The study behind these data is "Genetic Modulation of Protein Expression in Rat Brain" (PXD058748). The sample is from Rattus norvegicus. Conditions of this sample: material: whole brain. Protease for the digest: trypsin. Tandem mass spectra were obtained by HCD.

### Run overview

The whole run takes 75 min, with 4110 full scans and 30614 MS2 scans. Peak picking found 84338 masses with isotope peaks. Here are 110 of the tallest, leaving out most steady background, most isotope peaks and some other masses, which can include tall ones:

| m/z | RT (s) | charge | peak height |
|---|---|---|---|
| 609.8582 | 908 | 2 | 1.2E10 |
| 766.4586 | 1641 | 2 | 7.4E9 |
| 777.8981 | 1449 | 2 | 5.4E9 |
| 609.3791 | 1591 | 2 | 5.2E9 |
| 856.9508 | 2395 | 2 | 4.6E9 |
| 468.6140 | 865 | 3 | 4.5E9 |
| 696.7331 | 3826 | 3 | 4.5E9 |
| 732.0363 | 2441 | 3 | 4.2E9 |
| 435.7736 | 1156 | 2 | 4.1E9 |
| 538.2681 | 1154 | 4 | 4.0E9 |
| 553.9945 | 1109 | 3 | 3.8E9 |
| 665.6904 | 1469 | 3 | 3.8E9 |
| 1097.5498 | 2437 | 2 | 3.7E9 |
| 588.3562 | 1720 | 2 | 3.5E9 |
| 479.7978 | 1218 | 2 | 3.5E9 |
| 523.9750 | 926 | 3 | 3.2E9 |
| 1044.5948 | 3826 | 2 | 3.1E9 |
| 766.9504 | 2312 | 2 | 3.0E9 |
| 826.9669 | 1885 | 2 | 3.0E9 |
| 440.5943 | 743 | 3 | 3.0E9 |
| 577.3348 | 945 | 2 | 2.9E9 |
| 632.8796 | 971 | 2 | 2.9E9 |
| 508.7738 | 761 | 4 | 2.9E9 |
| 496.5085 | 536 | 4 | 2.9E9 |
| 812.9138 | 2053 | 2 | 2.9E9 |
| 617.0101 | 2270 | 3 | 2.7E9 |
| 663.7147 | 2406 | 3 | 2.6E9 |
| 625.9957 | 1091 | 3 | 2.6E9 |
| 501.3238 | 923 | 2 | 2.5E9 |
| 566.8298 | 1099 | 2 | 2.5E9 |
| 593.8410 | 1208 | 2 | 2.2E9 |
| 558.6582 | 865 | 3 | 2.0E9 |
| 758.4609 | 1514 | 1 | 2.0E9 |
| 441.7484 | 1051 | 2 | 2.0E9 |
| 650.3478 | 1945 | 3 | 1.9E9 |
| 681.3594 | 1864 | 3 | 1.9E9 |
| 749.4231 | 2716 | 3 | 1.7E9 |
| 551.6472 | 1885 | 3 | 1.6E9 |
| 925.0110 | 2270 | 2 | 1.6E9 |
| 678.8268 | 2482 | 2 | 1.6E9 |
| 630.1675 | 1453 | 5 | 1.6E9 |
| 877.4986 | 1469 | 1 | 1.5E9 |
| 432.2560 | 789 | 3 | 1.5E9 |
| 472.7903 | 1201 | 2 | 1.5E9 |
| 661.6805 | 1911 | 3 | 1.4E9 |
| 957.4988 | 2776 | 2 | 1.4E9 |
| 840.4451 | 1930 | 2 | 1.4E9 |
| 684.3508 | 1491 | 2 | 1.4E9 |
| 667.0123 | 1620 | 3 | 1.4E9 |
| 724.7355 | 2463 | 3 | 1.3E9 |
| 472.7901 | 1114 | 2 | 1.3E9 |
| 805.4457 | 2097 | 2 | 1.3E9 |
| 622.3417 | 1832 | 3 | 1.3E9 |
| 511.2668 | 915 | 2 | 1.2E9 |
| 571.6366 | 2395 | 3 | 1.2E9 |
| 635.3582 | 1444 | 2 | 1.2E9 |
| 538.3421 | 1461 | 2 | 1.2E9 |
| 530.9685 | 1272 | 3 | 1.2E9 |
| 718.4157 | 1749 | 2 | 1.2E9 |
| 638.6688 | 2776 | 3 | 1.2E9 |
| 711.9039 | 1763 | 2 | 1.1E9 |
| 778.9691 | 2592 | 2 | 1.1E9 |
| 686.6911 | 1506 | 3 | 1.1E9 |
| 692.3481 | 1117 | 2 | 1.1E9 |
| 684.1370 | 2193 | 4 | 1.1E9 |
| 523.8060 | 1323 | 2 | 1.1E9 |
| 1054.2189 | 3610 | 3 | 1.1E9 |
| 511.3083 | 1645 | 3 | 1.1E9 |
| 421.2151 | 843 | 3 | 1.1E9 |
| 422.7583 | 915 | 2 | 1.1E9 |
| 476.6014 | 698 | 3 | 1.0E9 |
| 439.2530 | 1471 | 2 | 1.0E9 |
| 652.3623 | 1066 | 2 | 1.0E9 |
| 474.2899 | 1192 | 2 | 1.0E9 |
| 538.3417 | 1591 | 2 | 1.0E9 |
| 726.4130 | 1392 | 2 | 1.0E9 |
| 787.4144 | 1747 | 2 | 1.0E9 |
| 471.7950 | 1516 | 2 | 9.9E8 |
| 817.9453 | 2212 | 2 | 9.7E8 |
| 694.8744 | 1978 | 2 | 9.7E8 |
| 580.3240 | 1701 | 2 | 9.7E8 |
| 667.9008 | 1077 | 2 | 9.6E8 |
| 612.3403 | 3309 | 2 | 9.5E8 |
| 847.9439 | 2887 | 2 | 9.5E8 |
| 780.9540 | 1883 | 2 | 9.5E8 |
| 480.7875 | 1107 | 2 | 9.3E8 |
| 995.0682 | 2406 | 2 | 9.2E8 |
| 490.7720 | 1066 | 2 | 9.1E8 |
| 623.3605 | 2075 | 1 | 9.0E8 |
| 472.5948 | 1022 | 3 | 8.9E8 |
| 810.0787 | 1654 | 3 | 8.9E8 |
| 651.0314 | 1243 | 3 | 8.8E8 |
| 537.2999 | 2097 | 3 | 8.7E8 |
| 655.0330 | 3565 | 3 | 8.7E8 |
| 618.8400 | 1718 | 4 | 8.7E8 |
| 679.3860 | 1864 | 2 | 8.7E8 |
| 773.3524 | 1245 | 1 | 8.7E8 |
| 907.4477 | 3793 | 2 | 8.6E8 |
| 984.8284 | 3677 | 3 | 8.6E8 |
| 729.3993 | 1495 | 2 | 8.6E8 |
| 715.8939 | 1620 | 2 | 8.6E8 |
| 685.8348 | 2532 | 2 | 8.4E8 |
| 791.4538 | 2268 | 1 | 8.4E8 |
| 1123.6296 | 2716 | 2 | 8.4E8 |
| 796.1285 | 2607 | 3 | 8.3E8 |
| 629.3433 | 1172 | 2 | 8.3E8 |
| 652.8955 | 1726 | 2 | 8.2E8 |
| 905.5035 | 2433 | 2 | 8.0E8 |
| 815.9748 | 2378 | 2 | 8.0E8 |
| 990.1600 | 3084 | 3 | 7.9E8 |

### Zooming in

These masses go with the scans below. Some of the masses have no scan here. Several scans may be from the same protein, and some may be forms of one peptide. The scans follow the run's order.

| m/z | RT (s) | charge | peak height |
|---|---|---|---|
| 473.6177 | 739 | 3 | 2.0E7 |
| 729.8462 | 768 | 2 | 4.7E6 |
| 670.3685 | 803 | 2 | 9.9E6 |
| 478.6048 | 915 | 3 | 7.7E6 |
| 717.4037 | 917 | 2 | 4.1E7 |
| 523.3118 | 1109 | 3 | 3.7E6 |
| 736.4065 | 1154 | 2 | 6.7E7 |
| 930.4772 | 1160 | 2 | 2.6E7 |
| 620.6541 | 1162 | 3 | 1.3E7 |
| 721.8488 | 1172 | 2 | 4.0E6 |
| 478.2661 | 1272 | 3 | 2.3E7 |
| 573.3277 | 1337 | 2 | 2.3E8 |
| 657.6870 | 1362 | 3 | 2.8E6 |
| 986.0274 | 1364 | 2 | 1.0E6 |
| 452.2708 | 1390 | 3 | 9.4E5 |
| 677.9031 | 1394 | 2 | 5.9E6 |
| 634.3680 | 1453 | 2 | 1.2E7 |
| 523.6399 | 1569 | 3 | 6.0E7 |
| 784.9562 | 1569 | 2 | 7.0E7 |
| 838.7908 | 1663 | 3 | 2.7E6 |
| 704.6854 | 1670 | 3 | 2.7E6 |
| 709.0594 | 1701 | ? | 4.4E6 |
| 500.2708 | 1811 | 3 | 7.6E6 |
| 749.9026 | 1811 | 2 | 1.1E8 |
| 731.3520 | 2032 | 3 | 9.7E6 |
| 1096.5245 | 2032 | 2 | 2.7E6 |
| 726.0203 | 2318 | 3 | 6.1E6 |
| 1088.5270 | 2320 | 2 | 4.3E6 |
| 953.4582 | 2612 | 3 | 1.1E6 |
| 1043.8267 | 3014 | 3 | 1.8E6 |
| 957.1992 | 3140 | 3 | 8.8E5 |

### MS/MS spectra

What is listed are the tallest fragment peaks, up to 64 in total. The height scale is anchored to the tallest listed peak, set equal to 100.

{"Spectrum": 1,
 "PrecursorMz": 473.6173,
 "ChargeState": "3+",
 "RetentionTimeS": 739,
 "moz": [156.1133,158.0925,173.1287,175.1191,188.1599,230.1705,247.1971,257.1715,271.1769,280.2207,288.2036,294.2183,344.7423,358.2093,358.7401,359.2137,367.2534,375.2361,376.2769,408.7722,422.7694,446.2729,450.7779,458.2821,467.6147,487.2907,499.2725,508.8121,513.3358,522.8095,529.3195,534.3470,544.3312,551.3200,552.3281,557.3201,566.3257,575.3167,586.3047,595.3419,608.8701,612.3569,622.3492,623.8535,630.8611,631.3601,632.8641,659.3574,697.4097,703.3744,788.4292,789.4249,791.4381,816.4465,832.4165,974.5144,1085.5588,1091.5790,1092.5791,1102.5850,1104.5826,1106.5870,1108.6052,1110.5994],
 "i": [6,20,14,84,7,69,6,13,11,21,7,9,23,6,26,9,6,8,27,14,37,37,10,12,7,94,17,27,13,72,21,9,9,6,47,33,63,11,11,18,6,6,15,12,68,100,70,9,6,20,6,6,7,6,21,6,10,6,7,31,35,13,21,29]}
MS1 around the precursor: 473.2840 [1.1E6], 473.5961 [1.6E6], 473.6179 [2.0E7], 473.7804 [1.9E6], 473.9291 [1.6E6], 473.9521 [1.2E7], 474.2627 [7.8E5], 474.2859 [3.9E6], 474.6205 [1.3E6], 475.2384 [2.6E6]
Rank 1: [+229.1629]-K[+229.1629]EQEASIR (confident)
Source protein: Nuclear receptor interacting protein 2 (Nrip2, A0A8I6APM8)
Fragment assignments: y1 at 175.1191, y2 at 288.2036, y3 at 375.2361, y4 at 446.2729, y5 at 575.3167, y6 at 703.3744, y7 at 832.4165, b1²⁺ at 294.2183, b2²⁺ at 358.7401, b3²⁺ at 422.7694, b4²⁺ at 487.2907, b5²⁺ at 522.8095, b6²⁺ at 566.3257, y1-NH3 at 158.0925, y2-NH3 at 271.1769, y3-NH3 at 358.2093, b6-H2O²⁺ at 557.3201, precursor-H2O³⁺ at 467.6147, tag ion at 230.1705

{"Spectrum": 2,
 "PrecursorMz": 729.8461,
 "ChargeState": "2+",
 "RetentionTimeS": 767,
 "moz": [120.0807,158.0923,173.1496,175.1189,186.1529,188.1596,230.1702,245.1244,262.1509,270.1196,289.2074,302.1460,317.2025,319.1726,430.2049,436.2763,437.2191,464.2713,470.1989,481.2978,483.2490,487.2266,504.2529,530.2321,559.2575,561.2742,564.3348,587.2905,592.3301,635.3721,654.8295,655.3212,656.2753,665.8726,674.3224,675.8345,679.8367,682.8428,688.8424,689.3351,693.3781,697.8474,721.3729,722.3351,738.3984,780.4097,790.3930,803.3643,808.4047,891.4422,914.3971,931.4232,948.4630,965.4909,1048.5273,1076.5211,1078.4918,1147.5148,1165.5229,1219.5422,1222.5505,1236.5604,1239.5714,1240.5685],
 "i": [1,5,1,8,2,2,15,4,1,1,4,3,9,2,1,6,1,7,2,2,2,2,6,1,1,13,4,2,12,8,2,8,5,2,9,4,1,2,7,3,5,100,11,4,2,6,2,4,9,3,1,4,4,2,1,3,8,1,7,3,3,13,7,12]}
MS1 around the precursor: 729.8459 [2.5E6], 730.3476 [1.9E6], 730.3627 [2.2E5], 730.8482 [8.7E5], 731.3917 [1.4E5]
Rank 1: [+229.1629]-SFQESM[+15.9949]GQGSR (confident)
Source protein: Prickle planar cell polarity protein 2 (Prickle2, A0ABK0LLG8)
Fragment assignments: y1 at 175.1189, y2 at 262.1509, y3 at 319.1726, y5 at 504.2529, b1 at 317.2025, b2 at 464.2713, b3 at 592.3301, b4 at 721.3729, b5 at 808.4047, y1-NH3 at 158.0923, y2-NH3 at 245.1244, y3-NH3 at 302.1460, y4-NH3 at 430.2049, y5-NH3 at 487.2266, y6-CH4SO at 587.2905, y7-CH4SO at 674.3224, y8-CH4SO at 803.3643, y9-CH4SO at 931.4232, y10-CH4SO at 1078.4918, b5-H2O at 790.3930, b6-CH4SO at 891.4422, b7-CH4SO at 948.4630, b8-CH4SO at 1076.5211, a1 at 289.2074, a2 at 436.2763, a3 at 564.3348, a4 at 693.3781, a5 at 780.4097, precursor-CH4SO²⁺ at 697.8474, immonium F at 120.0807, tag ion at 230.1702

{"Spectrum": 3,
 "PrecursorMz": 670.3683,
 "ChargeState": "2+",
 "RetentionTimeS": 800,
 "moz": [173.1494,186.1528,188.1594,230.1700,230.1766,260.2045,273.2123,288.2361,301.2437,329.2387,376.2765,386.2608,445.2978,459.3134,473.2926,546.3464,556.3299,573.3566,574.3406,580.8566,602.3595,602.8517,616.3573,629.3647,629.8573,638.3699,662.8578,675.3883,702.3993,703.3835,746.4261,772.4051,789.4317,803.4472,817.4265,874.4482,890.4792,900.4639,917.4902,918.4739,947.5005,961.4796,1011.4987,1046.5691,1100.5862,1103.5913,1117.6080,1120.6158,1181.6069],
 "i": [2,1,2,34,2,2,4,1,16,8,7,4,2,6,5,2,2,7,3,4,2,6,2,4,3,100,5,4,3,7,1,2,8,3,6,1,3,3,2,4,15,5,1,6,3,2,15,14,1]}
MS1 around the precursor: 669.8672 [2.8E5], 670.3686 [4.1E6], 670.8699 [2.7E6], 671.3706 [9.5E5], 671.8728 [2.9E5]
Rank 1: [+229.1629]-VGSTENM[+15.9949]K[+229.1629] (confident)
Source protein: Microtubule-associated protein 4 (Map4, Q5M7W5)
Fragment assignments: y1 at 376.2765, y7 at 1011.4987, b1 at 329.2387, b2 at 386.2608, b3 at 473.2926, b4 at 574.3406, b5 at 703.3835, b6 at 817.4265, y2-CH4SO at 459.3134, y3-CH4SO at 573.3566, y4-CH4SO at 702.3993, y5-CH4SO at 803.4472, y6-CH4SO at 890.4792, y7-CH4SO at 947.5005, b4-H2O at 556.3299, b7-CH4SO at 900.4639, a1 at 301.2437, a3 at 445.2978, a4 at 546.3464, a5 at 675.3883, a6 at 789.4317, precursor-CH4SO²⁺ at 638.3699, tag ion at 230.1700

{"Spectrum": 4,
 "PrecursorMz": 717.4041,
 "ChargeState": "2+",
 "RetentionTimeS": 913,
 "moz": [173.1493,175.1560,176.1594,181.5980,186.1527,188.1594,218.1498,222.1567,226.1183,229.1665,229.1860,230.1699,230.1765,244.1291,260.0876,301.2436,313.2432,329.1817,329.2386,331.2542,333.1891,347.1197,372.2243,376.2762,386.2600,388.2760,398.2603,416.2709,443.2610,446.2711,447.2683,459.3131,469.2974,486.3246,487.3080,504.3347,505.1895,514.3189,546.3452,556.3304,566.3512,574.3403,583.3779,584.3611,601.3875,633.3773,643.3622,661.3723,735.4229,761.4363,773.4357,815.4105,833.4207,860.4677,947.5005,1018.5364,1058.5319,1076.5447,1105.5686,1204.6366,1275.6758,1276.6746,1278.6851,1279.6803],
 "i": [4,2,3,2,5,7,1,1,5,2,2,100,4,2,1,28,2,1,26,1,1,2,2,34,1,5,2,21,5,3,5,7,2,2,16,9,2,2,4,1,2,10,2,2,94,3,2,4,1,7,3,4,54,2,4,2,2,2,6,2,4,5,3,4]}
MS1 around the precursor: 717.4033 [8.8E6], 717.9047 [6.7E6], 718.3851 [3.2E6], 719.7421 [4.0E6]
Rank 1: [+229.1629]-VSASSGDPQK[+229.1629] (confident)
Source protein: Adenosine receptor A1 (Adora1, P25099)
Fragment assignments: y1 at 376.2762, y2 at 504.3347, y3 at 601.3875, y5 at 773.4357, y6 at 860.4677, y7 at 947.5005, y8 at 1018.5364, y9 at 1105.5686, b1 at 329.2386, b2 at 416.2709, b3 at 487.3080, b4 at 574.3403, b5 at 661.3723, b7 at 833.4207, b9 at 1058.5319, y2-H2O at 486.3246, y3-H2O at 583.3779, y3-NH3 at 584.3611, b2-H2O at 398.2603, b3-H2O at 469.2974, b4-H2O at 556.3304, b5-H2O at 643.3622, b7-H2O at 815.4105, a1 at 301.2436, a2 at 388.2760, a3 at 459.3131, a4 at 546.3452, a5 at 633.3773, internal PQ at 226.1183, internal SGD at 260.0876, internal SSGD at 347.1197, tag ion at 230.1699

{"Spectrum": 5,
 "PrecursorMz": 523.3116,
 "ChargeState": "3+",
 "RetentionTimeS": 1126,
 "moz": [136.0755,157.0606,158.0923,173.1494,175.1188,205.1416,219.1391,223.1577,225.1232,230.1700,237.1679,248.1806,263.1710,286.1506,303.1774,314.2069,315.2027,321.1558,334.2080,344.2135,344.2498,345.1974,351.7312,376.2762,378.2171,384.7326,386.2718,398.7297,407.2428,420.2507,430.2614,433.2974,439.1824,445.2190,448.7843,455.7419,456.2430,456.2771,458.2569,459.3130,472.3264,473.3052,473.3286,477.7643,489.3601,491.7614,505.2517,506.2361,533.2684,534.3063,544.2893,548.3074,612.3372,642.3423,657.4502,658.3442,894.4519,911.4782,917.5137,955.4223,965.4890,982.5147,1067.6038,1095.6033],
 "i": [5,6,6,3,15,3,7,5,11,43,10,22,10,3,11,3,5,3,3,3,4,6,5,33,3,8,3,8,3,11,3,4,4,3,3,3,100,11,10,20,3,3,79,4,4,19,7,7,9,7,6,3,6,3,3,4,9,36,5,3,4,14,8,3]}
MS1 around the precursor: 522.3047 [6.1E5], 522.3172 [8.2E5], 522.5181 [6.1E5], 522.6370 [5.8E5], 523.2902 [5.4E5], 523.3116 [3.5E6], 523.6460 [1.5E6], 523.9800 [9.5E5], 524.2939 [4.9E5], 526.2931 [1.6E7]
Rank 1: [+229.1629]-RSPPEDAIPK[+229.1629] (confident)
Source protein: Regulator of chromosome condensation 1 (Rcc1, A0A8I5ZU07)
Fragment assignments: y1 at 376.2762, y2 at 473.3286, y2²⁺ at 237.1679, y4 at 657.4502, b1 at 386.2718, b2 at 473.3052, b4²⁺ at 334.2080, b5²⁺ at 398.7297, b6 at 911.4782, b6²⁺ at 456.2430, b7 at 982.5147, b7²⁺ at 491.7614, b8 at 1095.6033, b8²⁺ at 548.3074, b2-NH3 at 456.2771, b6-NH3 at 894.4519, b7-NH3 at 965.4890, a8 at 1067.6038, internal PPED at 439.1824, tag ion at 230.1700

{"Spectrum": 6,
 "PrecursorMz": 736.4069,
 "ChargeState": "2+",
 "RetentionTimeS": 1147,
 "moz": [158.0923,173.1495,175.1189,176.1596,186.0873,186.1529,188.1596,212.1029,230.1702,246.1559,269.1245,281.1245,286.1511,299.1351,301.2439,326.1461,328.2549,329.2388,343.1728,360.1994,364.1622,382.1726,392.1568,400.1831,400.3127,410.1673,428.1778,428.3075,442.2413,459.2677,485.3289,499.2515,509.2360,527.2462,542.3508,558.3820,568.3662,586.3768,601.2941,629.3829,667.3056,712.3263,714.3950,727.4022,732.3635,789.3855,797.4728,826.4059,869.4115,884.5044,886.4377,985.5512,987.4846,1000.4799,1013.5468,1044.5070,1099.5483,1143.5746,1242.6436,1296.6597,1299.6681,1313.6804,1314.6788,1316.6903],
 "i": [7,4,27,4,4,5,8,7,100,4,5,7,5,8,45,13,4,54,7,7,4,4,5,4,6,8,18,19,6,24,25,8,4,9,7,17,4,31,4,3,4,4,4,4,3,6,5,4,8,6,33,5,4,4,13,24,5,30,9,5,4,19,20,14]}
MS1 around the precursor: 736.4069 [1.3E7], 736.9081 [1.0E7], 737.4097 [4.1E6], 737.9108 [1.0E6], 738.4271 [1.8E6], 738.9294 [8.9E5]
Rank 1: [+229.1629]-VVGTPGGSEVGQR (confident)
Source protein: Amyloid-beta A4 precursor protein-binding family A member 1 (Apba1, O35430)
Fragment assignments: y1 at 175.1189, y3 at 360.1994, y4 at 459.2677, y7 at 732.3635, y8 at 789.3855, y9 at 886.4377, y10 at 987.4846, y11 at 1044.5070, y12 at 1143.5746, b1 at 329.2388, b2 at 428.3075, b3 at 485.3289, b4 at 586.3768, b7 at 797.4728, b8 at 884.5044, b9 at 1013.5468, y1-NH3 at 158.0923, y2-NH3 at 286.1511, y3-NH3 at 343.1728, y4-NH3 at 442.2413, y9-NH3 at 869.4115, b4-H2O at 568.3662, a1 at 301.2439, a2 at 400.3127, a4 at 558.3820, a9 at 985.5512, precursor-H2O²⁺ at 727.4022, internal GQ at 186.0873, internal PGG at 212.1029, internal PGGS at 299.1351, internal PGGSE at 428.1778, internal PGGSEV at 527.2462, tag ion at 230.1702

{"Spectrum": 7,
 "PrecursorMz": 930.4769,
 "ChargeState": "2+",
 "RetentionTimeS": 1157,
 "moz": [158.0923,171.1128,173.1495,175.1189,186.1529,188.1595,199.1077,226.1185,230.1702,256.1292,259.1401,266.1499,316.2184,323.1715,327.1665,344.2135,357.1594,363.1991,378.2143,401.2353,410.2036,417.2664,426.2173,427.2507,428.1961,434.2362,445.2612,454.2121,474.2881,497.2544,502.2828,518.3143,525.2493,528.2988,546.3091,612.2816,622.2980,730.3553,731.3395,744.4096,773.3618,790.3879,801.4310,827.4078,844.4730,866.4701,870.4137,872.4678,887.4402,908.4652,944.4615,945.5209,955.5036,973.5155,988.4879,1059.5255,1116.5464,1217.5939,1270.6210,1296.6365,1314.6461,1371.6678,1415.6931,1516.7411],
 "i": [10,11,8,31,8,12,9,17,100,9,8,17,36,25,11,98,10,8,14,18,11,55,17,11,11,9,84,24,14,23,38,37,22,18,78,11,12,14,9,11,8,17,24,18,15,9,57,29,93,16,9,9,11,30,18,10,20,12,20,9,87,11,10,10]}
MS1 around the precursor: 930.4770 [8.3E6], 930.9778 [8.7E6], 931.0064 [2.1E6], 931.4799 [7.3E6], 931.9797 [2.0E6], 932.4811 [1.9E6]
Rank 1: [+229.1629]-NTTPTGATPPAGMASTR (confident)
Source protein: Microtubule-associated protein 4 (Map4, Q5M7W5)
Fragment assignments: y1 at 175.1189, y3 at 363.1991, y4 at 434.2362, y6 at 622.2980, y8 at 790.3879, y9 at 887.4402, y10 at 988.4879, y11 at 1059.5255, y12 at 1116.5464, y13 at 1217.5939, y14 at 1314.6461, y15 at 1415.6931, y16 at 1516.7411, b1 at 344.2135, b2 at 445.2612, b3 at 546.3091, b5 at 744.4096, b6 at 801.4310, b7 at 872.4678, b8 at 973.5155, y1-NH3 at 158.0923, y2-NH3 at 259.1401, y8-NH3 at 773.3618, y9-NH3 at 870.4137, y14-H2O at 1296.6365, b2-H2O at 427.2507, b3-H2O at 528.2988, b8-H2O at 955.5036, a1 at 316.2184, a2 at 417.2664, a3 at 518.3143, a7 at 844.4730, a8 at 945.5209, internal TP-CO at 171.1128, internal TP at 199.1077, internal PAG at 226.1185, internal PTG at 256.1292, internal PPA at 266.1499, internal PPAG at 323.1715, internal PTGA at 327.1665, internal PAGM at 357.1594, internal PAGMA at 428.1961, internal PPAGM at 454.2121, internal PPAGMA at 525.2493, tag ion at 230.1702

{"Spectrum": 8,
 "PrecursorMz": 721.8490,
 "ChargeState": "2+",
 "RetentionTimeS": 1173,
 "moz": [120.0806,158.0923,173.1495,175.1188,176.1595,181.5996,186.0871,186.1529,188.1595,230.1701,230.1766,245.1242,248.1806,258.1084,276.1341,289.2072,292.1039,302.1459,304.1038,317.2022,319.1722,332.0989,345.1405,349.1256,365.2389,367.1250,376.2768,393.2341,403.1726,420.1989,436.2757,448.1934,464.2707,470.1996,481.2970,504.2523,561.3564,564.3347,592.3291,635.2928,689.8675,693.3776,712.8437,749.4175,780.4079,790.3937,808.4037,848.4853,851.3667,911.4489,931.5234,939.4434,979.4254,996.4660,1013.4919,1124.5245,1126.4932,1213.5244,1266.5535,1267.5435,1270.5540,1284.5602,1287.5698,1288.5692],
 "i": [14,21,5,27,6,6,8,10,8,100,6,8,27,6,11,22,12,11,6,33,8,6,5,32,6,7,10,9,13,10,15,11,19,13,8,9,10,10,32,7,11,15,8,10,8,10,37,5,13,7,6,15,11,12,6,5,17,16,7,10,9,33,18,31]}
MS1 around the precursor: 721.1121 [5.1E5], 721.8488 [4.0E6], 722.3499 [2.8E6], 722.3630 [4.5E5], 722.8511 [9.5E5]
Against scan 2, this peptide measures about 15.99 Da lighter. Recurring here: scan 2's b1, b2, b3, b5, y1, y3 and y5.
Rank 1: [+229.1629]-SFQESMGQGSR (confident)
Source protein: Prickle planar cell polarity protein 2 (Prickle2, A0ABK0LLG8)
Fragment assignments: y1 at 175.1188, y3 at 319.1722, y5 at 504.2523, y6 at 635.2928, y8 at 851.3667, y9 at 979.4254, y10 at 1126.4932, b1 at 317.2022, b2 at 464.2707, b3 at 592.3291, b5 at 808.4037, b6 at 939.4434, b7 at 996.4660, b8 at 1124.5245, y1-NH3 at 158.0923, y2-NH3 at 245.1242, y3-NH3 at 302.1459, b5-H2O at 790.3937, a1 at 289.2072, a2 at 436.2757, a3 at 564.3347, a5 at 780.4079, a6 at 911.4489, precursor-H2O²⁺ at 712.8437, internal GQ at 186.0871, internal QE at 258.1084, internal FQ at 276.1341, internal QES at 345.1405, immonium F at 120.0806, tag ion at 230.1701

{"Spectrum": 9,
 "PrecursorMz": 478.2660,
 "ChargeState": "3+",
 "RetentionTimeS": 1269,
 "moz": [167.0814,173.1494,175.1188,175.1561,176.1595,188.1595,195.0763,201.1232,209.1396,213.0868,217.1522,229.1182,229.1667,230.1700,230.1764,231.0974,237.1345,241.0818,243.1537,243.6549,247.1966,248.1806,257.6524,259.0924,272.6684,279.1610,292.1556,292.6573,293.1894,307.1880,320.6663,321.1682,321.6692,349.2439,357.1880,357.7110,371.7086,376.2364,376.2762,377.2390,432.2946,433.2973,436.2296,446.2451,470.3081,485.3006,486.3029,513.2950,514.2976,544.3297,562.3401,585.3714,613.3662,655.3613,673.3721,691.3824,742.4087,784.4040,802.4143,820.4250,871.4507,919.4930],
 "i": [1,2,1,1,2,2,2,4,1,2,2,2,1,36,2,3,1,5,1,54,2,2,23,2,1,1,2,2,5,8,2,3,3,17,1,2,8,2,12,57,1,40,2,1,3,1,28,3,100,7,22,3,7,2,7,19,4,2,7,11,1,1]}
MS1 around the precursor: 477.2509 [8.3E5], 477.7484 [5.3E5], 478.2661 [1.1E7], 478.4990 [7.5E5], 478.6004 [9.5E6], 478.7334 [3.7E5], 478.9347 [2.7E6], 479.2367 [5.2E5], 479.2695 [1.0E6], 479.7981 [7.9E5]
Rank 1: [+229.1629]-FHVEEEGK[+229.1629] (confident)
Source protein: Phosphoglycerate kinase 1 (Pgk1, P16617)
Fragment assignments: y1 at 376.2762, y2 at 433.2973, y2²⁺ at 217.1522, y3 at 562.3401, y4 at 691.3824, y5 at 820.4250, y6 at 919.4930, b1 at 377.2390, b2 at 514.2976, b2²⁺ at 257.6524, b3 at 613.3662, b3²⁺ at 307.1880, b4 at 742.4087, b4²⁺ at 371.7086, b5 at 871.4507, b5²⁺ at 436.2296, y3-H2O at 544.3297, y3-H2O²⁺ at 272.6684, y4-H2O at 673.3721, y5-H2O at 802.4143, a1 at 349.2439, a2 at 486.3029, a3 at 585.3714, internal VE-CO at 201.1232, internal HV-CO at 209.1396, internal VE at 229.1182, internal EE-CO at 231.0974, internal HV at 237.1345, internal EE-H2O at 241.0818, internal EE at 259.0924, tag ion at 230.1700

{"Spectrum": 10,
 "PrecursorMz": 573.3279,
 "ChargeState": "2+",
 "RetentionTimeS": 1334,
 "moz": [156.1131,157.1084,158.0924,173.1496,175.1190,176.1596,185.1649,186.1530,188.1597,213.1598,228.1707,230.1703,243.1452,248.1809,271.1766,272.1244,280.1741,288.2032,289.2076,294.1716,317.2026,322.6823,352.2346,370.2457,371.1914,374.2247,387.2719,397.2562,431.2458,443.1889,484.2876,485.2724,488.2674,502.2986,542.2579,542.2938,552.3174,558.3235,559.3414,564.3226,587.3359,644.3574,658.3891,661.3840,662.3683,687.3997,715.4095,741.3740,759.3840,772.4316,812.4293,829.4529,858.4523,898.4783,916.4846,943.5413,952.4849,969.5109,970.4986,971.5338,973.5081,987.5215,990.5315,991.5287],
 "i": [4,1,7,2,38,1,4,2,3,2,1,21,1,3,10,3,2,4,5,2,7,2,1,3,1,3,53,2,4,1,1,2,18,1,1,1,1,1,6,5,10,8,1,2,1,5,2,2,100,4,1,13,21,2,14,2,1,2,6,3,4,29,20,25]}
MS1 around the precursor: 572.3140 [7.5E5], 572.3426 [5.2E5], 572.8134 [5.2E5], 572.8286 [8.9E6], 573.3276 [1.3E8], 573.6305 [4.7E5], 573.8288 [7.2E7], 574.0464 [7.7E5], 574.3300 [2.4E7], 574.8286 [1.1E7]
Rank 1: [+229.1629]-SGGGVGDVLR (confident)
Source protein: Inositol 1,4,5-trisphosphate-gated calcium channel ITPR1 (Itpr1, P29994)
Fragment assignments: y1 at 175.1190, y2 at 288.2032, y3 at 387.2719, y4 at 502.2986, y6 at 658.3891, y7 at 715.4095, y8 at 772.4316, y9 at 829.4529, b1 at 317.2026, b2 at 374.2247, b3 at 431.2458, b4 at 488.2674, b5 at 587.3359, b6 at 644.3574, b7 at 759.3840, b8 at 858.4523, b9 at 971.5338, y1-H2O at 157.1084, y1-NH3 at 158.0924, y2-NH3 at 271.1766, y3-NH3 at 370.2457, y4-H2O at 484.2876, y4-NH3 at 485.2724, y5-NH3 at 542.2938, y9-NH3 at 812.4293, b7-H2O at 741.3740, a1 at 289.2076, a5 at 559.3414, a9 at 943.5413, precursor-H2O²⁺ at 564.3226, internal VL-CO at 185.1649, internal VL at 213.1598, internal VGD at 272.1244, internal VGDV at 371.1914, tag ion at 230.1703

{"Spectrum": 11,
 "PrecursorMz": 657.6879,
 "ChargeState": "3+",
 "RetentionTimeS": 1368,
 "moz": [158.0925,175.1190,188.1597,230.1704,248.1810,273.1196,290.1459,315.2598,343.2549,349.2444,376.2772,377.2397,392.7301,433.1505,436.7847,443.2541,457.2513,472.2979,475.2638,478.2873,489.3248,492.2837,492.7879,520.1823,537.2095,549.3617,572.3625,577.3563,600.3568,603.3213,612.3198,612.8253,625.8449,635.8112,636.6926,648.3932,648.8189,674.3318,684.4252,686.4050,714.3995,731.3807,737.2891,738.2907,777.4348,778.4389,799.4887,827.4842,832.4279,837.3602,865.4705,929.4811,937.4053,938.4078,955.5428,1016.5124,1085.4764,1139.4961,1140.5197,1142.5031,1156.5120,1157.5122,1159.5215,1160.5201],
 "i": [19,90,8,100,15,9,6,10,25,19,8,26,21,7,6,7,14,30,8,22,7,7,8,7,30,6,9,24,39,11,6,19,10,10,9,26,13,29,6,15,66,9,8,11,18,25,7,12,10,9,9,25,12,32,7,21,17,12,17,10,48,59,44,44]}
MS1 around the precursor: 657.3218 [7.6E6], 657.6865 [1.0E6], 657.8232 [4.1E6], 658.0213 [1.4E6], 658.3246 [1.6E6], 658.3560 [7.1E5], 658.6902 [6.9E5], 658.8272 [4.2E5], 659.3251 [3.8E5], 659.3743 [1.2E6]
Rank 1: [+229.1629]-IEQNLQSPTQQQTAR (confident)
Source protein: Serine/threonine-protein kinase (Ulk1, D3ZMG0)
Fragment assignments: y1 at 175.1190, y4 at 475.2638, y5 at 603.3213, y6 at 731.3807, y7 at 832.4279, y8 at 929.4811, y9 at 1016.5124, b1 at 343.2549, b2 at 472.2979, b3 at 600.3568, b4 at 714.3995, b5 at 827.4842, b6 at 955.5428, y1-NH3 at 158.0925, y4-H2O at 457.2513, a1 at 315.2598, a3 at 572.3625, a4 at 686.4050, a5 at 799.4887, tag ion at 230.1704

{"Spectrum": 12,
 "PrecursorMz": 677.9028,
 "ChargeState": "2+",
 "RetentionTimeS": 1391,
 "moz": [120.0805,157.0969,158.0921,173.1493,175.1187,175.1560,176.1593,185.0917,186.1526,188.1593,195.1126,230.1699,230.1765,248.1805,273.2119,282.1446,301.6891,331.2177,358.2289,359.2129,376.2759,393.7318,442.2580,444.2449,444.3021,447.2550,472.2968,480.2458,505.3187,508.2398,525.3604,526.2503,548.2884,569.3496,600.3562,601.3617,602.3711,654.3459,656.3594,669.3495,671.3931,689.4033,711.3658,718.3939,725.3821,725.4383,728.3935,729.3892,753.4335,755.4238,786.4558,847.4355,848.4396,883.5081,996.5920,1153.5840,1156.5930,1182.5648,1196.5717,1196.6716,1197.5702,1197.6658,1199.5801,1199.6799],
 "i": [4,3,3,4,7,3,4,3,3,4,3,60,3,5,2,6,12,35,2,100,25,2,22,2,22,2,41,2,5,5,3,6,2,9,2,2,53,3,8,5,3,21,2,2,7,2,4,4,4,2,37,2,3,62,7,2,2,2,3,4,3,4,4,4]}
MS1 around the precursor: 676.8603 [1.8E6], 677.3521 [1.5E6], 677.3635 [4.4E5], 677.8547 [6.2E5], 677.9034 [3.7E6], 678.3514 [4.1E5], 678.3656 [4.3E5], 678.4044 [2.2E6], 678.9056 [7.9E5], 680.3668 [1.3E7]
Rank 1: [+229.1629]-ELPPSPEK[+229.1629] (confident)
Source protein: Microtubule-associated protein 4 (Map4, Q5M7W5)
Fragment assignments: y1 at 376.2759, y2 at 505.3187, y3 at 602.3711, y4 at 689.4033, y5 at 786.4558, y5²⁺ at 393.7318, y6 at 883.5081, y6²⁺ at 442.2580, y7 at 996.5920, b1 at 359.2129, b2 at 472.2968, b3 at 569.3496, b5 at 753.4335, y4-H2O at 671.3931, a1 at 331.2177, a2 at 444.3021, a5 at 725.4383, internal PS-CO at 157.0969, internal PS at 185.0917, internal PP at 195.1126, internal PPS at 282.1446, internal PPSPE at 508.2398, tag ion at 230.1699

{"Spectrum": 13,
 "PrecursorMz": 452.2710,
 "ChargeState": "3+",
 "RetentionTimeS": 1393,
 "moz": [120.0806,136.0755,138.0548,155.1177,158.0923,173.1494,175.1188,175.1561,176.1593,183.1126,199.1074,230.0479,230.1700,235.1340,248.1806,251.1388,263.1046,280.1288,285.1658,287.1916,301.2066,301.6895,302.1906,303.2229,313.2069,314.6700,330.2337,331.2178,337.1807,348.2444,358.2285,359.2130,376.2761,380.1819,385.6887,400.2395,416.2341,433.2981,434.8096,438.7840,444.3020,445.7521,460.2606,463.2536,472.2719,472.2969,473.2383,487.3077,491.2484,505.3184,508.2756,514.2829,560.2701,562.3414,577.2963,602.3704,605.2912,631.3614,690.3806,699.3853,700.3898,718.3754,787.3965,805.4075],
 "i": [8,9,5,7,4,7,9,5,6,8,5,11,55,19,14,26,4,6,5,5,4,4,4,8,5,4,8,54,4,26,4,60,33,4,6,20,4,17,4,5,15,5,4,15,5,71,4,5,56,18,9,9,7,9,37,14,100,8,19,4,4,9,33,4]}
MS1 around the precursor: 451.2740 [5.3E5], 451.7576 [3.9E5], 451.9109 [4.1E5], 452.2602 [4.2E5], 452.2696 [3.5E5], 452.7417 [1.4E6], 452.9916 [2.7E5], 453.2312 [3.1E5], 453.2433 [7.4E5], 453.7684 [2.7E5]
The same neutral mass as scan 12, in a different charge state and at about the same time. Shared peaks include that scan's b1, b2, y1, y2 and y3.
Rank 1: [+229.1629]-ELPPSPEK[+229.1629] (probable)
Source protein: Microtubule-associated protein 4 (Map4, Q5M7W5)
Fragment assignments: y1 at 376.2761, y2 at 505.3184, y3 at 602.3704, y3²⁺ at 301.6895, b1 at 359.2130, b2 at 472.2969, y2-H2O at 487.3077, a1 at 331.2178, a2 at 444.3020, tag ion at 230.1700

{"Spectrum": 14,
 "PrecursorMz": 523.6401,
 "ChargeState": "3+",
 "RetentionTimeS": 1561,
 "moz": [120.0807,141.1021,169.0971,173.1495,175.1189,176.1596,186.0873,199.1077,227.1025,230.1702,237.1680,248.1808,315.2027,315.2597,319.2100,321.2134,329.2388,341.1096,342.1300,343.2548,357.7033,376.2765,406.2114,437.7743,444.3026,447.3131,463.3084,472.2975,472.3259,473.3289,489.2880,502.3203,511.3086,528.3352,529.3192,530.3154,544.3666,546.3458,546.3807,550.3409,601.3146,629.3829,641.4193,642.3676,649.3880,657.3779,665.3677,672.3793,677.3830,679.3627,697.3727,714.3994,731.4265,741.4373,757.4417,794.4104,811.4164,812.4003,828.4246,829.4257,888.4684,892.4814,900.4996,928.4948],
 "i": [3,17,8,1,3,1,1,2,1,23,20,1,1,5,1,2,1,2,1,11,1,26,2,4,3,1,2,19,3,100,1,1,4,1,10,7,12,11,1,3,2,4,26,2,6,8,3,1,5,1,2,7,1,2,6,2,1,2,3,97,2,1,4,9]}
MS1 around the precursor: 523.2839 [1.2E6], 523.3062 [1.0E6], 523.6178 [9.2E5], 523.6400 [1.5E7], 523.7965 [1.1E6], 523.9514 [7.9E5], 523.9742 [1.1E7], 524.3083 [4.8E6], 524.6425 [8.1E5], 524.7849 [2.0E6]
Rank 1: [+229.1629]-LEGQGDVPAPK[+229.1629] (confident)
Source protein: Protein SGT1 homolog (Sugt1, B0BN85)
Fragment assignments: y1 at 376.2765, y2 at 473.3289, y2²⁺ at 237.1680, y3 at 544.3666, y4 at 641.4193, y4²⁺ at 321.2134, b1 at 343.2548, b2 at 472.2975, b3 at 529.3192, b4 at 657.3779, b5 at 714.3994, b6 at 829.4257, b7 at 928.4948, b3-H2O at 511.3086, b5-NH3 at 697.3727, b6-H2O at 811.4164, b6-NH3 at 812.4003, a1 at 315.2597, a2 at 444.3026, a4 at 629.3829, a7 at 900.4996, internal PA-CO at 141.1021, internal PA at 169.0971, internal GQ at 186.0873, tag ion at 230.1702

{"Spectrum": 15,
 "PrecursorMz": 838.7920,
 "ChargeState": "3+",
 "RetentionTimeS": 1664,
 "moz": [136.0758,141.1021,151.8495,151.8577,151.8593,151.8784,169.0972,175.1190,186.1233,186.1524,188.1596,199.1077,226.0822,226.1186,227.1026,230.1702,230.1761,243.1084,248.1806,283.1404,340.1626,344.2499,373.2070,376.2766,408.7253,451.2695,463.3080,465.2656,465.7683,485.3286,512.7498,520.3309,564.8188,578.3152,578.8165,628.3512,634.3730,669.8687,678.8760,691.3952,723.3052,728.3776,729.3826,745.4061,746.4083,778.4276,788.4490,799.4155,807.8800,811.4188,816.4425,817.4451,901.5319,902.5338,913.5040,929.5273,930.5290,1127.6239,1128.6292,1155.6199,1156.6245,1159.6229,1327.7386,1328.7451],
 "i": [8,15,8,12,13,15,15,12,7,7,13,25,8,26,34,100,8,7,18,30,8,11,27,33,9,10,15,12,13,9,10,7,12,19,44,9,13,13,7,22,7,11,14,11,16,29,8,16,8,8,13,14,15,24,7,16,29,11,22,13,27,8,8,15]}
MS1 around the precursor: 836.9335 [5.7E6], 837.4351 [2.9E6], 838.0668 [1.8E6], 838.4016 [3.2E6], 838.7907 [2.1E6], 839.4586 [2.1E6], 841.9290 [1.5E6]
Rank 1: [+229.1629]-RTEEALPEVTPANVSGGGGSK[+229.1629] (confident)
Source protein: Contactin-4 (Cntn4, Q62845)
Fragment assignments: y1 at 376.2766, y2 at 463.3080, y3 at 520.3309, y5 at 634.3730, y6 at 691.3952, y7 at 778.4276, y11 at 1159.6229, b4 at 745.4061, b4²⁺ at 373.2070, b5 at 816.4425, b5²⁺ at 408.7253, b6 at 929.5273, b6²⁺ at 465.2656, b8 at 1155.6199, b8²⁺ at 578.3152, b4-NH3 at 728.3776, b5-NH3 at 799.4155, a5 at 788.4490, a6 at 901.5319, a8 at 1127.6239, internal PAN at 283.1404, tag ion at 230.1702, b6²⁺+i at 465.7683

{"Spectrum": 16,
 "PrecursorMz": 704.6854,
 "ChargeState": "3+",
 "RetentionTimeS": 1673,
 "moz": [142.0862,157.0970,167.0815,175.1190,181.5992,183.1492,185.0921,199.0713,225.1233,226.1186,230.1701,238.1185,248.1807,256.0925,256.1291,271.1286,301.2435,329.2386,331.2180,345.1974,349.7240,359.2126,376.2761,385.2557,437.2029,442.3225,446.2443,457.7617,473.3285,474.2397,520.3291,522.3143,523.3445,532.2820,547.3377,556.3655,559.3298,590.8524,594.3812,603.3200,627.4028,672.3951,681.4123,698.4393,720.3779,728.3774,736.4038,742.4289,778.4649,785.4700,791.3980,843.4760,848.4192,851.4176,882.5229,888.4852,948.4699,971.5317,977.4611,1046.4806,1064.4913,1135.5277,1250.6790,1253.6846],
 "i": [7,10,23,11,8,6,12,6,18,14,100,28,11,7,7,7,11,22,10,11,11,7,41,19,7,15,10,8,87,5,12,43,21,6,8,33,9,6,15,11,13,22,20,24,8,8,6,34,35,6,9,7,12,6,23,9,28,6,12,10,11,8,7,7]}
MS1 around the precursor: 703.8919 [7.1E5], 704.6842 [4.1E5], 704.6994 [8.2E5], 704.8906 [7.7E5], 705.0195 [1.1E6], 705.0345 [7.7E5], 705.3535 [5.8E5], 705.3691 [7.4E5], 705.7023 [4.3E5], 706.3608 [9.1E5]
Rank 1: [+229.1629]-VLNADTQEPM[+15.9949]MDHPLR (possible); [+229.1629]-VLNADTQEPMM[+15.9949]DHPLR (possible)
These differ only in where the modification sits.
Source protein: Amyloid-beta A4 precursor protein-binding family A member 1 (Apba1, O35430)
Fragment assignments for the leading candidate: y1 at 175.1190, y3 at 385.2557, y4 at 522.3143, b1 at 329.2386, b2 at 442.3225, b3 at 556.3655, b4 at 627.4028, b5 at 742.4289, b6 at 843.4760, b7 at 971.5317, y7-CH4SO at 851.4176, y8-CH4SO at 948.4699, a1 at 301.2435, tag ion at 230.1701

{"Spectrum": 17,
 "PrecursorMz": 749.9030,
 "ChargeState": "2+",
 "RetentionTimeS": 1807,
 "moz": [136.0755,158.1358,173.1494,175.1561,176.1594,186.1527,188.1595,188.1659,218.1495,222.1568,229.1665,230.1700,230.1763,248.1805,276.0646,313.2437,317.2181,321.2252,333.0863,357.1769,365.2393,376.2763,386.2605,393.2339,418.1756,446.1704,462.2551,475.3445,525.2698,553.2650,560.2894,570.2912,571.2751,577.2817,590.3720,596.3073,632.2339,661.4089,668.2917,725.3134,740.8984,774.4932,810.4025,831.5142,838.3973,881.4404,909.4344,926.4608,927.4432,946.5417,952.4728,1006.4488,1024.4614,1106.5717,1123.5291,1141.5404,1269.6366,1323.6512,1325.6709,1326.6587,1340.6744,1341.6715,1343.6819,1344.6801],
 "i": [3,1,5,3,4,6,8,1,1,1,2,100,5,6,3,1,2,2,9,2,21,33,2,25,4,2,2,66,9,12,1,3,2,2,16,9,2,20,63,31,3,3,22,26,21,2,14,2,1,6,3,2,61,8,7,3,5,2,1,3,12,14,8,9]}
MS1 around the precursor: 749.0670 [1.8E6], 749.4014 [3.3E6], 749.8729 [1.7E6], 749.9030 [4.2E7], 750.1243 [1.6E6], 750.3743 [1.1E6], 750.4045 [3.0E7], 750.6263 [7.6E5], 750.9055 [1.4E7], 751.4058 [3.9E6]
Rank 1: [+229.1629]-YC[+57.0215]DGIADVK[+229.1629] (confident)
Source protein: Protein SGT1 homolog (Sugt1, B0BN85)
Fragment assignments: y1 at 376.2763, y2 at 475.3445, y3 at 590.3720, y4 at 661.4089, y5 at 774.4932, y6 at 831.5142, y7 at 946.5417, y8 at 1106.5717, b1 at 393.2339, b2 at 553.2650, b3 at 668.2917, b4 at 725.3134, b5 at 838.3973, b6 at 909.4344, b7 at 1024.4614, b8 at 1123.5291, b7-H2O at 1006.4488, a1 at 365.2393, a2 at 525.2698, a5 at 810.4025, a6 at 881.4404, precursor-H2O²⁺ at 740.8984, internal C[+57.0215]D at 276.0646, internal C[+57.0215]DG at 333.0863, internal DGIA at 357.1769, internal C[+57.0215]DGI at 446.1704, immonium Y at 136.0755, tag ion at 230.1700

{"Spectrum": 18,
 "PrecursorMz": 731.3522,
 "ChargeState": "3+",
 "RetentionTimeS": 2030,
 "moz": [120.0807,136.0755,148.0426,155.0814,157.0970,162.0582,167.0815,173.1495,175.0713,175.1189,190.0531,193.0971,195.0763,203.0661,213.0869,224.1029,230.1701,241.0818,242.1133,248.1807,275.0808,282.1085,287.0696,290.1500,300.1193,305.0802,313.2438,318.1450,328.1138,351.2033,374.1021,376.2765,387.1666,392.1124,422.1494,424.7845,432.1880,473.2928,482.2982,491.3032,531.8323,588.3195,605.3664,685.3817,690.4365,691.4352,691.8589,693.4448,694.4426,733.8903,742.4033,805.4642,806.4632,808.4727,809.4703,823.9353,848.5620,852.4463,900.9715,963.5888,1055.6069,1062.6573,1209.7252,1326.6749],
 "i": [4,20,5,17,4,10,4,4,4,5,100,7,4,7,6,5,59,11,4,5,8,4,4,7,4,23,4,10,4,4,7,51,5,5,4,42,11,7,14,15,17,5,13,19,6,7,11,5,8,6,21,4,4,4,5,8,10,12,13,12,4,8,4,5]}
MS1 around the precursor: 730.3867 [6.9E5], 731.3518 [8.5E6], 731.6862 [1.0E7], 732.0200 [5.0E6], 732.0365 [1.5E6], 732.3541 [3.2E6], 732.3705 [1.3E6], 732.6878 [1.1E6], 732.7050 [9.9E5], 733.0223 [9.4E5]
Rank 1: [+42.0106]-M[+15.9949]DSPGYNC[+57.0215]FVDK[+229.1629]DK[+229.1629] (confident)
Source protein: TBC1 domain family member 24 (Tbc1d24, A0A0G2K5B0)
Fragment assignments: y1 at 376.2765, y2 at 491.3032, y3 at 848.5620, y3²⁺ at 424.7845, y4 at 963.5888, y4²⁺ at 482.2982, y5 at 1062.6573, y5²⁺ at 531.8323, y6 at 1209.7252, y6²⁺ at 605.3664, y7²⁺ at 685.3817, y8²⁺ at 742.4033, y9²⁺ at 823.9353, y10²⁺ at 852.4463, y11²⁺ at 900.9715, b1 at 190.0531, b2 at 305.0802, b3 at 392.1124, y2-H2O at 473.2928, y8-NH3²⁺ at 733.8903, b2-CH4SO at 241.0818, b2-H2O at 287.0696, b3-CH4SO at 328.1138, b3-H2O at 374.1021, a1 at 162.0582, internal PG at 155.0814, internal DS-CO at 175.0713, internal DS at 203.0661, internal SPG-H2O at 224.1029, internal SPG at 242.1133, internal NC[+57.0215] at 275.0808, internal DSP-H2O at 282.1085, internal DSP at 300.1193, internal PGY at 318.1450, internal NC[+57.0215]F at 422.1494, internal PGYN at 432.1880, internal DK[+229.1629]D at 588.3195, immonium F at 120.0807, immonium Y at 136.0755, tag ion at 230.1701

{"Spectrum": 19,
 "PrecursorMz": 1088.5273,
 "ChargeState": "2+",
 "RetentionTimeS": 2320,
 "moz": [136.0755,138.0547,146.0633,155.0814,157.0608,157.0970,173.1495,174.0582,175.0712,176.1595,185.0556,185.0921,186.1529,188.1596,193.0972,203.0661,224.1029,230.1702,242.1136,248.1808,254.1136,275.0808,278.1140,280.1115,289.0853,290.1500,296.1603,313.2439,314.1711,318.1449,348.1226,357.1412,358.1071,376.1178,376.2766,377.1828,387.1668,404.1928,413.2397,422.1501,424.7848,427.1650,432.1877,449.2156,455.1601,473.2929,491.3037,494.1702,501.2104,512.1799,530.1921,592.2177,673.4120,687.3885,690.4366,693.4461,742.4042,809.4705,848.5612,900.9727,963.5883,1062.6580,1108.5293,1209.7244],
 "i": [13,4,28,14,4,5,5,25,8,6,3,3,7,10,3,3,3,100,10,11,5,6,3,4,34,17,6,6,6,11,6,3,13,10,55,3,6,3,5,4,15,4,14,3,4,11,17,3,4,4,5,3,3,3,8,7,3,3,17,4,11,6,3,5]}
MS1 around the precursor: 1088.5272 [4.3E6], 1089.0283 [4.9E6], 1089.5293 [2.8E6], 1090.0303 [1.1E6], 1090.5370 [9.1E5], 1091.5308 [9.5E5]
Compared with scan 18, this peptide measures about 15.99 Da lighter. The peaks in common include scan 18's y1, y2, y3, y4, y5, y6, y8²⁺ and y11²⁺. Moved by the same mass: scan 18's b1 to 174.0582, b2 to 289.0853, b3 to 376.1178.
Rank 1: [+42.0106]-MDSPGYNC[+57.0215]FVDK[+229.1629]DK[+229.1629] (confident)
Source protein: TBC1 domain family member 24 (Tbc1d24, A0A0G2K5B0)
Fragment assignments: y1 at 376.2766, y2 at 491.3037, y3 at 848.5612, y4 at 963.5883, y5 at 1062.6580, y6 at 1209.7244, y8²⁺ at 742.4042, y11²⁺ at 900.9727, b1 at 174.0582, b2 at 289.0853, b3 at 376.1178, b5 at 530.1921, y2-H2O at 473.2929, b3-H2O at 358.1071, b4-H2O at 455.1601, b5-H2O at 512.1799, a1 at 146.0633, a3 at 348.1226, internal PG at 155.0814, internal SP-CO at 157.0970, internal DS-CO at 175.0712, internal DS-H2O at 185.0556, internal SP at 185.0921, internal DS at 203.0661, internal SPG-H2O at 224.1029, internal SPG at 242.1136, internal NC[+57.0215] at 275.0808, internal YN at 278.1140, internal PGY at 318.1449, internal DSPG at 357.1412, internal NC[+57.0215]F at 422.1501, internal PGYN at 432.1877, internal PGYNC[+57.0215] at 592.2177, internal VDK[+229.1629]D at 687.3885, immonium Y at 136.0755, tag ion at 230.1702

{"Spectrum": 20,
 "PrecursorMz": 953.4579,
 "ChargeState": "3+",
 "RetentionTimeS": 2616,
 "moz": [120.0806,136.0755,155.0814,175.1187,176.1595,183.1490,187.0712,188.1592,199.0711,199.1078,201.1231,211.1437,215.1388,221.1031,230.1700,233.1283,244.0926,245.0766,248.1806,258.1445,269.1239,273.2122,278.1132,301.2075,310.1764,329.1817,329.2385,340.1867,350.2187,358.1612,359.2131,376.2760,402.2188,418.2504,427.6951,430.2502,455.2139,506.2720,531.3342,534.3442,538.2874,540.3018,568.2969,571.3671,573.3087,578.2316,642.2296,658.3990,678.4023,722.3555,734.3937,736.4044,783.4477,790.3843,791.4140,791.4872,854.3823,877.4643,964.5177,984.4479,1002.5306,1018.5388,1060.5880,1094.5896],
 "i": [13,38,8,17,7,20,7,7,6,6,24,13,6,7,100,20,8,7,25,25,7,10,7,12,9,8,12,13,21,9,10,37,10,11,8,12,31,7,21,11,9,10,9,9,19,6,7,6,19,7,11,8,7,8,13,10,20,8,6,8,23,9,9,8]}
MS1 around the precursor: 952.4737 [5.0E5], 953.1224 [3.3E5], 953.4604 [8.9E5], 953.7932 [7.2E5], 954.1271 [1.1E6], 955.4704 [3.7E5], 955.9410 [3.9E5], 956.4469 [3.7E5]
Rank 1: [+229.1629]-STLFLSTDAGDEDGGDSGLGPGGPPGPR (probable)
Source protein: SH3 and multiple ankyrin repeat domains protein 1 (Shank1, Q9WV48)
Fragment assignments: y1 at 175.1187, y8 at 734.3937, y9 at 791.4140, b2 at 418.2504, b3 at 531.3342, b4 at 678.4023, b5 at 791.4872, b8 at 1094.5896, y5-NH3 at 506.2720, immonium F at 120.0806, tag ion at 230.1700

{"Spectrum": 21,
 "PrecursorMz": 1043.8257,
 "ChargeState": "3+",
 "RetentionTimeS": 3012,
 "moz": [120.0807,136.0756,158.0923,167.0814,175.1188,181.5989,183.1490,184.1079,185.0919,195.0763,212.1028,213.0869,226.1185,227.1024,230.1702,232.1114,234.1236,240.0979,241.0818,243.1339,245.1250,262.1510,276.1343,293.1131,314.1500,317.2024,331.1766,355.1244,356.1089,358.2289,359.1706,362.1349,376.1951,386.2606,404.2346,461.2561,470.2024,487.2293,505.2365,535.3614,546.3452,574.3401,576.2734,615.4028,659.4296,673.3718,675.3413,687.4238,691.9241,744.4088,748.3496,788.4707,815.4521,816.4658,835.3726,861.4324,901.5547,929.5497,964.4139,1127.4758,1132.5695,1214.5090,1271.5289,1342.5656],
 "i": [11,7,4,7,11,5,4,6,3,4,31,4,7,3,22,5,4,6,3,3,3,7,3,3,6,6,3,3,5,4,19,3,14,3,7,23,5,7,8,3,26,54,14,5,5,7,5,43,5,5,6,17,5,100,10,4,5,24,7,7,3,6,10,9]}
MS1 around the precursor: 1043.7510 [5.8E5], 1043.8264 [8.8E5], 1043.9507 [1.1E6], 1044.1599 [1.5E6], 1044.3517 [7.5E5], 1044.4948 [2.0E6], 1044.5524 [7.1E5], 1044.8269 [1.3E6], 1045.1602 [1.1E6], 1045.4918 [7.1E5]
Rank 1: [+229.1629]-SSGILEIPNFQQEDAGSYEC[+57.0215]VAENSR (confident)
Source protein: Contactin-4 (Cntn4, Q62845)
Fragment assignments: y1 at 175.1188, y2 at 262.1510, y3 at 376.1951, y4 at 505.2365, y5 at 576.2734, y6 at 675.3413, y7 at 835.3726, y8 at 964.4139, y9 at 1127.4758, y10 at 1214.5090, y11 at 1271.5289, y12 at 1342.5656, b1 at 317.2024, b2 at 404.2346, b3 at 461.2561, b4 at 574.3401, b5 at 687.4238, b6 at 816.4658, b7 at 929.5497, y1-NH3 at 158.0923, y2-NH3 at 245.1250, y3-NH3 at 359.1706, y4-H2O at 487.2293, a4 at 546.3452, a5 at 659.4296, a6 at 788.4707, a7 at 901.5547, internal PN-CO at 184.1079, internal PN at 212.1028, internal LE at 243.1339, internal FQ at 276.1343, internal YE at 293.1131, immonium F at 120.0807, immonium Y at 136.0756, tag ion at 230.1702

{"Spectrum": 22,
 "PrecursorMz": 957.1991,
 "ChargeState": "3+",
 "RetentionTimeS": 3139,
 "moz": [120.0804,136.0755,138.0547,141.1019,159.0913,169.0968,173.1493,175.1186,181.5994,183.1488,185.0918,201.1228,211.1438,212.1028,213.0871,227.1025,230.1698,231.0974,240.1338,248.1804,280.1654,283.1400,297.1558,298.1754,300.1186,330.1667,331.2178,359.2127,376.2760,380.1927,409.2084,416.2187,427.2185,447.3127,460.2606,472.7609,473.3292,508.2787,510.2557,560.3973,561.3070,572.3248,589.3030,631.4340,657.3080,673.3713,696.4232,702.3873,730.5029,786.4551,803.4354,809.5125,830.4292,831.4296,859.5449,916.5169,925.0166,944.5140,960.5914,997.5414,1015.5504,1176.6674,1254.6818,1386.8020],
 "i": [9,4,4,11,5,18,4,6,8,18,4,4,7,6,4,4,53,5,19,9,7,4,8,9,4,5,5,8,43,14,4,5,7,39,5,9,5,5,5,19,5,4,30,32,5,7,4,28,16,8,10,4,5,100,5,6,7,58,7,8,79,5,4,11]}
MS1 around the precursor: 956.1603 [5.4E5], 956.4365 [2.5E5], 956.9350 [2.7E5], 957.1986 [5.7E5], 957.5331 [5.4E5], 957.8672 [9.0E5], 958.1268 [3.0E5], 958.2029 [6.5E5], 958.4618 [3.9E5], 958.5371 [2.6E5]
Rank 1: [+229.1629]-ETELELAPAAGTAPLSETEVALAK[+229.1629] (confident)
Source protein: Microtubule-associated protein 4 (Map4, Q5M7W5)
Fragment assignments: y1 at 376.2760, y2 at 447.3127, y3 at 560.3973, y4 at 631.4340, y5 at 730.5029, y6 at 859.5449, y7 at 960.5914, y9 at 1176.6674, y11 at 1386.8020, b1 at 359.2127, b2 at 460.2606, b3 at 589.3030, b4 at 702.3873, b5 at 831.4296, b6 at 944.5140, b7 at 1015.5504, b10 at 1254.6818, b7-H2O at 997.5414, a1 at 331.2178, a3 at 561.3070, a5 at 803.4354, a6 at 916.5169, internal AP-CO at 141.1019, internal AP at 169.0968, internal PL-CO at 183.1488, internal LS at 201.1228, internal PL at 211.1438, internal TE-H2O at 213.0871, internal TE at 231.0974, internal APA at 240.1338, internal PLS-H2O at 280.1654, internal PAAG at 297.1558, internal PLS at 298.1754, internal LSE at 330.1667, internal PLSE at 427.2185, internal PLSETE at 657.3080, tag ion at 230.1698

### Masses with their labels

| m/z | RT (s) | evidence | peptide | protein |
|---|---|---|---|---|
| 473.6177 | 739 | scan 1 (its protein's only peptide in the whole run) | [+229.1629]-K[+229.1629]EQEASIR | Nrip2 (rests on one peptide) |
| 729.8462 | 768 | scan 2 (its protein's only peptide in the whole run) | [+229.1629]-SFQESM[+15.9949]GQGSR | Prickle2 (rests on one peptide) |
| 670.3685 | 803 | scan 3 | [+229.1629]-VGSTENM[+15.9949]K[+229.1629] | Map4 |
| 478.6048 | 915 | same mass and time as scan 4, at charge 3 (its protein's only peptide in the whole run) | [+229.1629]-VSASSGDPQK[+229.1629] | Adora1 (rests on one peptide) |
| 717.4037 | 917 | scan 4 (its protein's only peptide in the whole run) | [+229.1629]-VSASSGDPQK[+229.1629] | Adora1 (rests on one peptide) |
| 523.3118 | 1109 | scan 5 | [+229.1629]-RSPPEDAIPK[+229.1629] | Rcc1 |
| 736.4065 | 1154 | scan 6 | [+229.1629]-VVGTPGGSEVGQR | Apba1 |
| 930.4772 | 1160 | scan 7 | [+229.1629]-NTTPTGATPPAGMASTR | Map4 |
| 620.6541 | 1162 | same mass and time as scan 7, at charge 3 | [+229.1629]-NTTPTGATPPAGMASTR | Map4 |
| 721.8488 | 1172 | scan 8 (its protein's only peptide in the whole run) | [+229.1629]-SFQESMGQGSR | Prickle2 (rests on one peptide) |
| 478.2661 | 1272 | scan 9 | [+229.1629]-FHVEEEGK[+229.1629] | Pgk1 |
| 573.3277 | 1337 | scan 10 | [+229.1629]-SGGGVGDVLR | Itpr1 |
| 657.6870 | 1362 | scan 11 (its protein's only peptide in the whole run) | [+229.1629]-IEQNLQSPTQQQTAR | Ulk1 (rests on one peptide) |
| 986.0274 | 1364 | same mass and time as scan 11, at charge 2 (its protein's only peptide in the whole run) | [+229.1629]-IEQNLQSPTQQQTAR | Ulk1 (rests on one peptide) |
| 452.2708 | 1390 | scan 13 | [+229.1629]-ELPPSPEK[+229.1629] | Map4 |
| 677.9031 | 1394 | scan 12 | [+229.1629]-ELPPSPEK[+229.1629] | Map4 |
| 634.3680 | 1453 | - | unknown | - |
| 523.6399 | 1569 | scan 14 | [+229.1629]-LEGQGDVPAPK[+229.1629] | Sugt1 |
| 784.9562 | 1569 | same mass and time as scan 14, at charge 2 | [+229.1629]-LEGQGDVPAPK[+229.1629] | Sugt1 |
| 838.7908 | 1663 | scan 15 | [+229.1629]-RTEEALPEVTPANVSGGGGSK[+229.1629] | Cntn4 |
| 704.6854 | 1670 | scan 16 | [+229.1629]-VLNADTQEPM[+15.9949]MDHPLR (site uncertain) | Apba1 |
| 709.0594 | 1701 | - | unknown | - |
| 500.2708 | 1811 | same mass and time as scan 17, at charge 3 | [+229.1629]-YC[+57.0215]DGIADVK[+229.1629] | Sugt1 |
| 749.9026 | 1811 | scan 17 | [+229.1629]-YC[+57.0215]DGIADVK[+229.1629] | Sugt1 |
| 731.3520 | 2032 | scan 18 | [+42.0106]-M[+15.9949]DSPGYNC[+57.0215]FVDK[+229.1629]DK[+229.1629] | Tbc1d24 |
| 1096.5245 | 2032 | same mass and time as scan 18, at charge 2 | [+42.0106]-M[+15.9949]DSPGYNC[+57.0215]FVDK[+229.1629]DK[+229.1629] | Tbc1d24 |
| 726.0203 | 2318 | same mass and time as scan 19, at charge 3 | [+42.0106]-MDSPGYNC[+57.0215]FVDK[+229.1629]DK[+229.1629] | Tbc1d24 |
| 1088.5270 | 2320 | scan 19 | [+42.0106]-MDSPGYNC[+57.0215]FVDK[+229.1629]DK[+229.1629] | Tbc1d24 |
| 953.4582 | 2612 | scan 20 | [+229.1629]-STLFLSTDAGDEDGGDSGLGPGGPPGPR | Shank1 |
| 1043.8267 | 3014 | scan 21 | [+229.1629]-SSGILEIPNFQQEDAGSYEC[+57.0215]VAENSR | Cntn4 |
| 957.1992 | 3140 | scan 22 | [+229.1629]-ETELELAPAAGTAPLSETEVALAK[+229.1629] | Map4 |

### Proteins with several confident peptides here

- Scans 3, 7, 12, 13 and 22: 4 peptides of Microtubule-associated protein 4 (Map4, Q5M7W5). These scans cover residues 376-399, 664-671, 846-862 and 913-920 of its 1057 residues.
- Scans 6 and 16: 2 peptides of Amyloid-beta A4 precursor protein-binding family A member 1 (Apba1, O35430). These scans cover residues 327-339 and 530-545 of its 839 residues.
- Scans 14 and 17: 2 peptides of Protein SGT1 homolog (Sugt1, B0BN85). These scans cover residues 61-69 and 228-238 of its 336 residues.
- Scans 15 and 21: 2 peptides of Contactin-4 (Cntn4, Q62845). These scans cover residues 276-301 and 693-713 of its 1026 residues.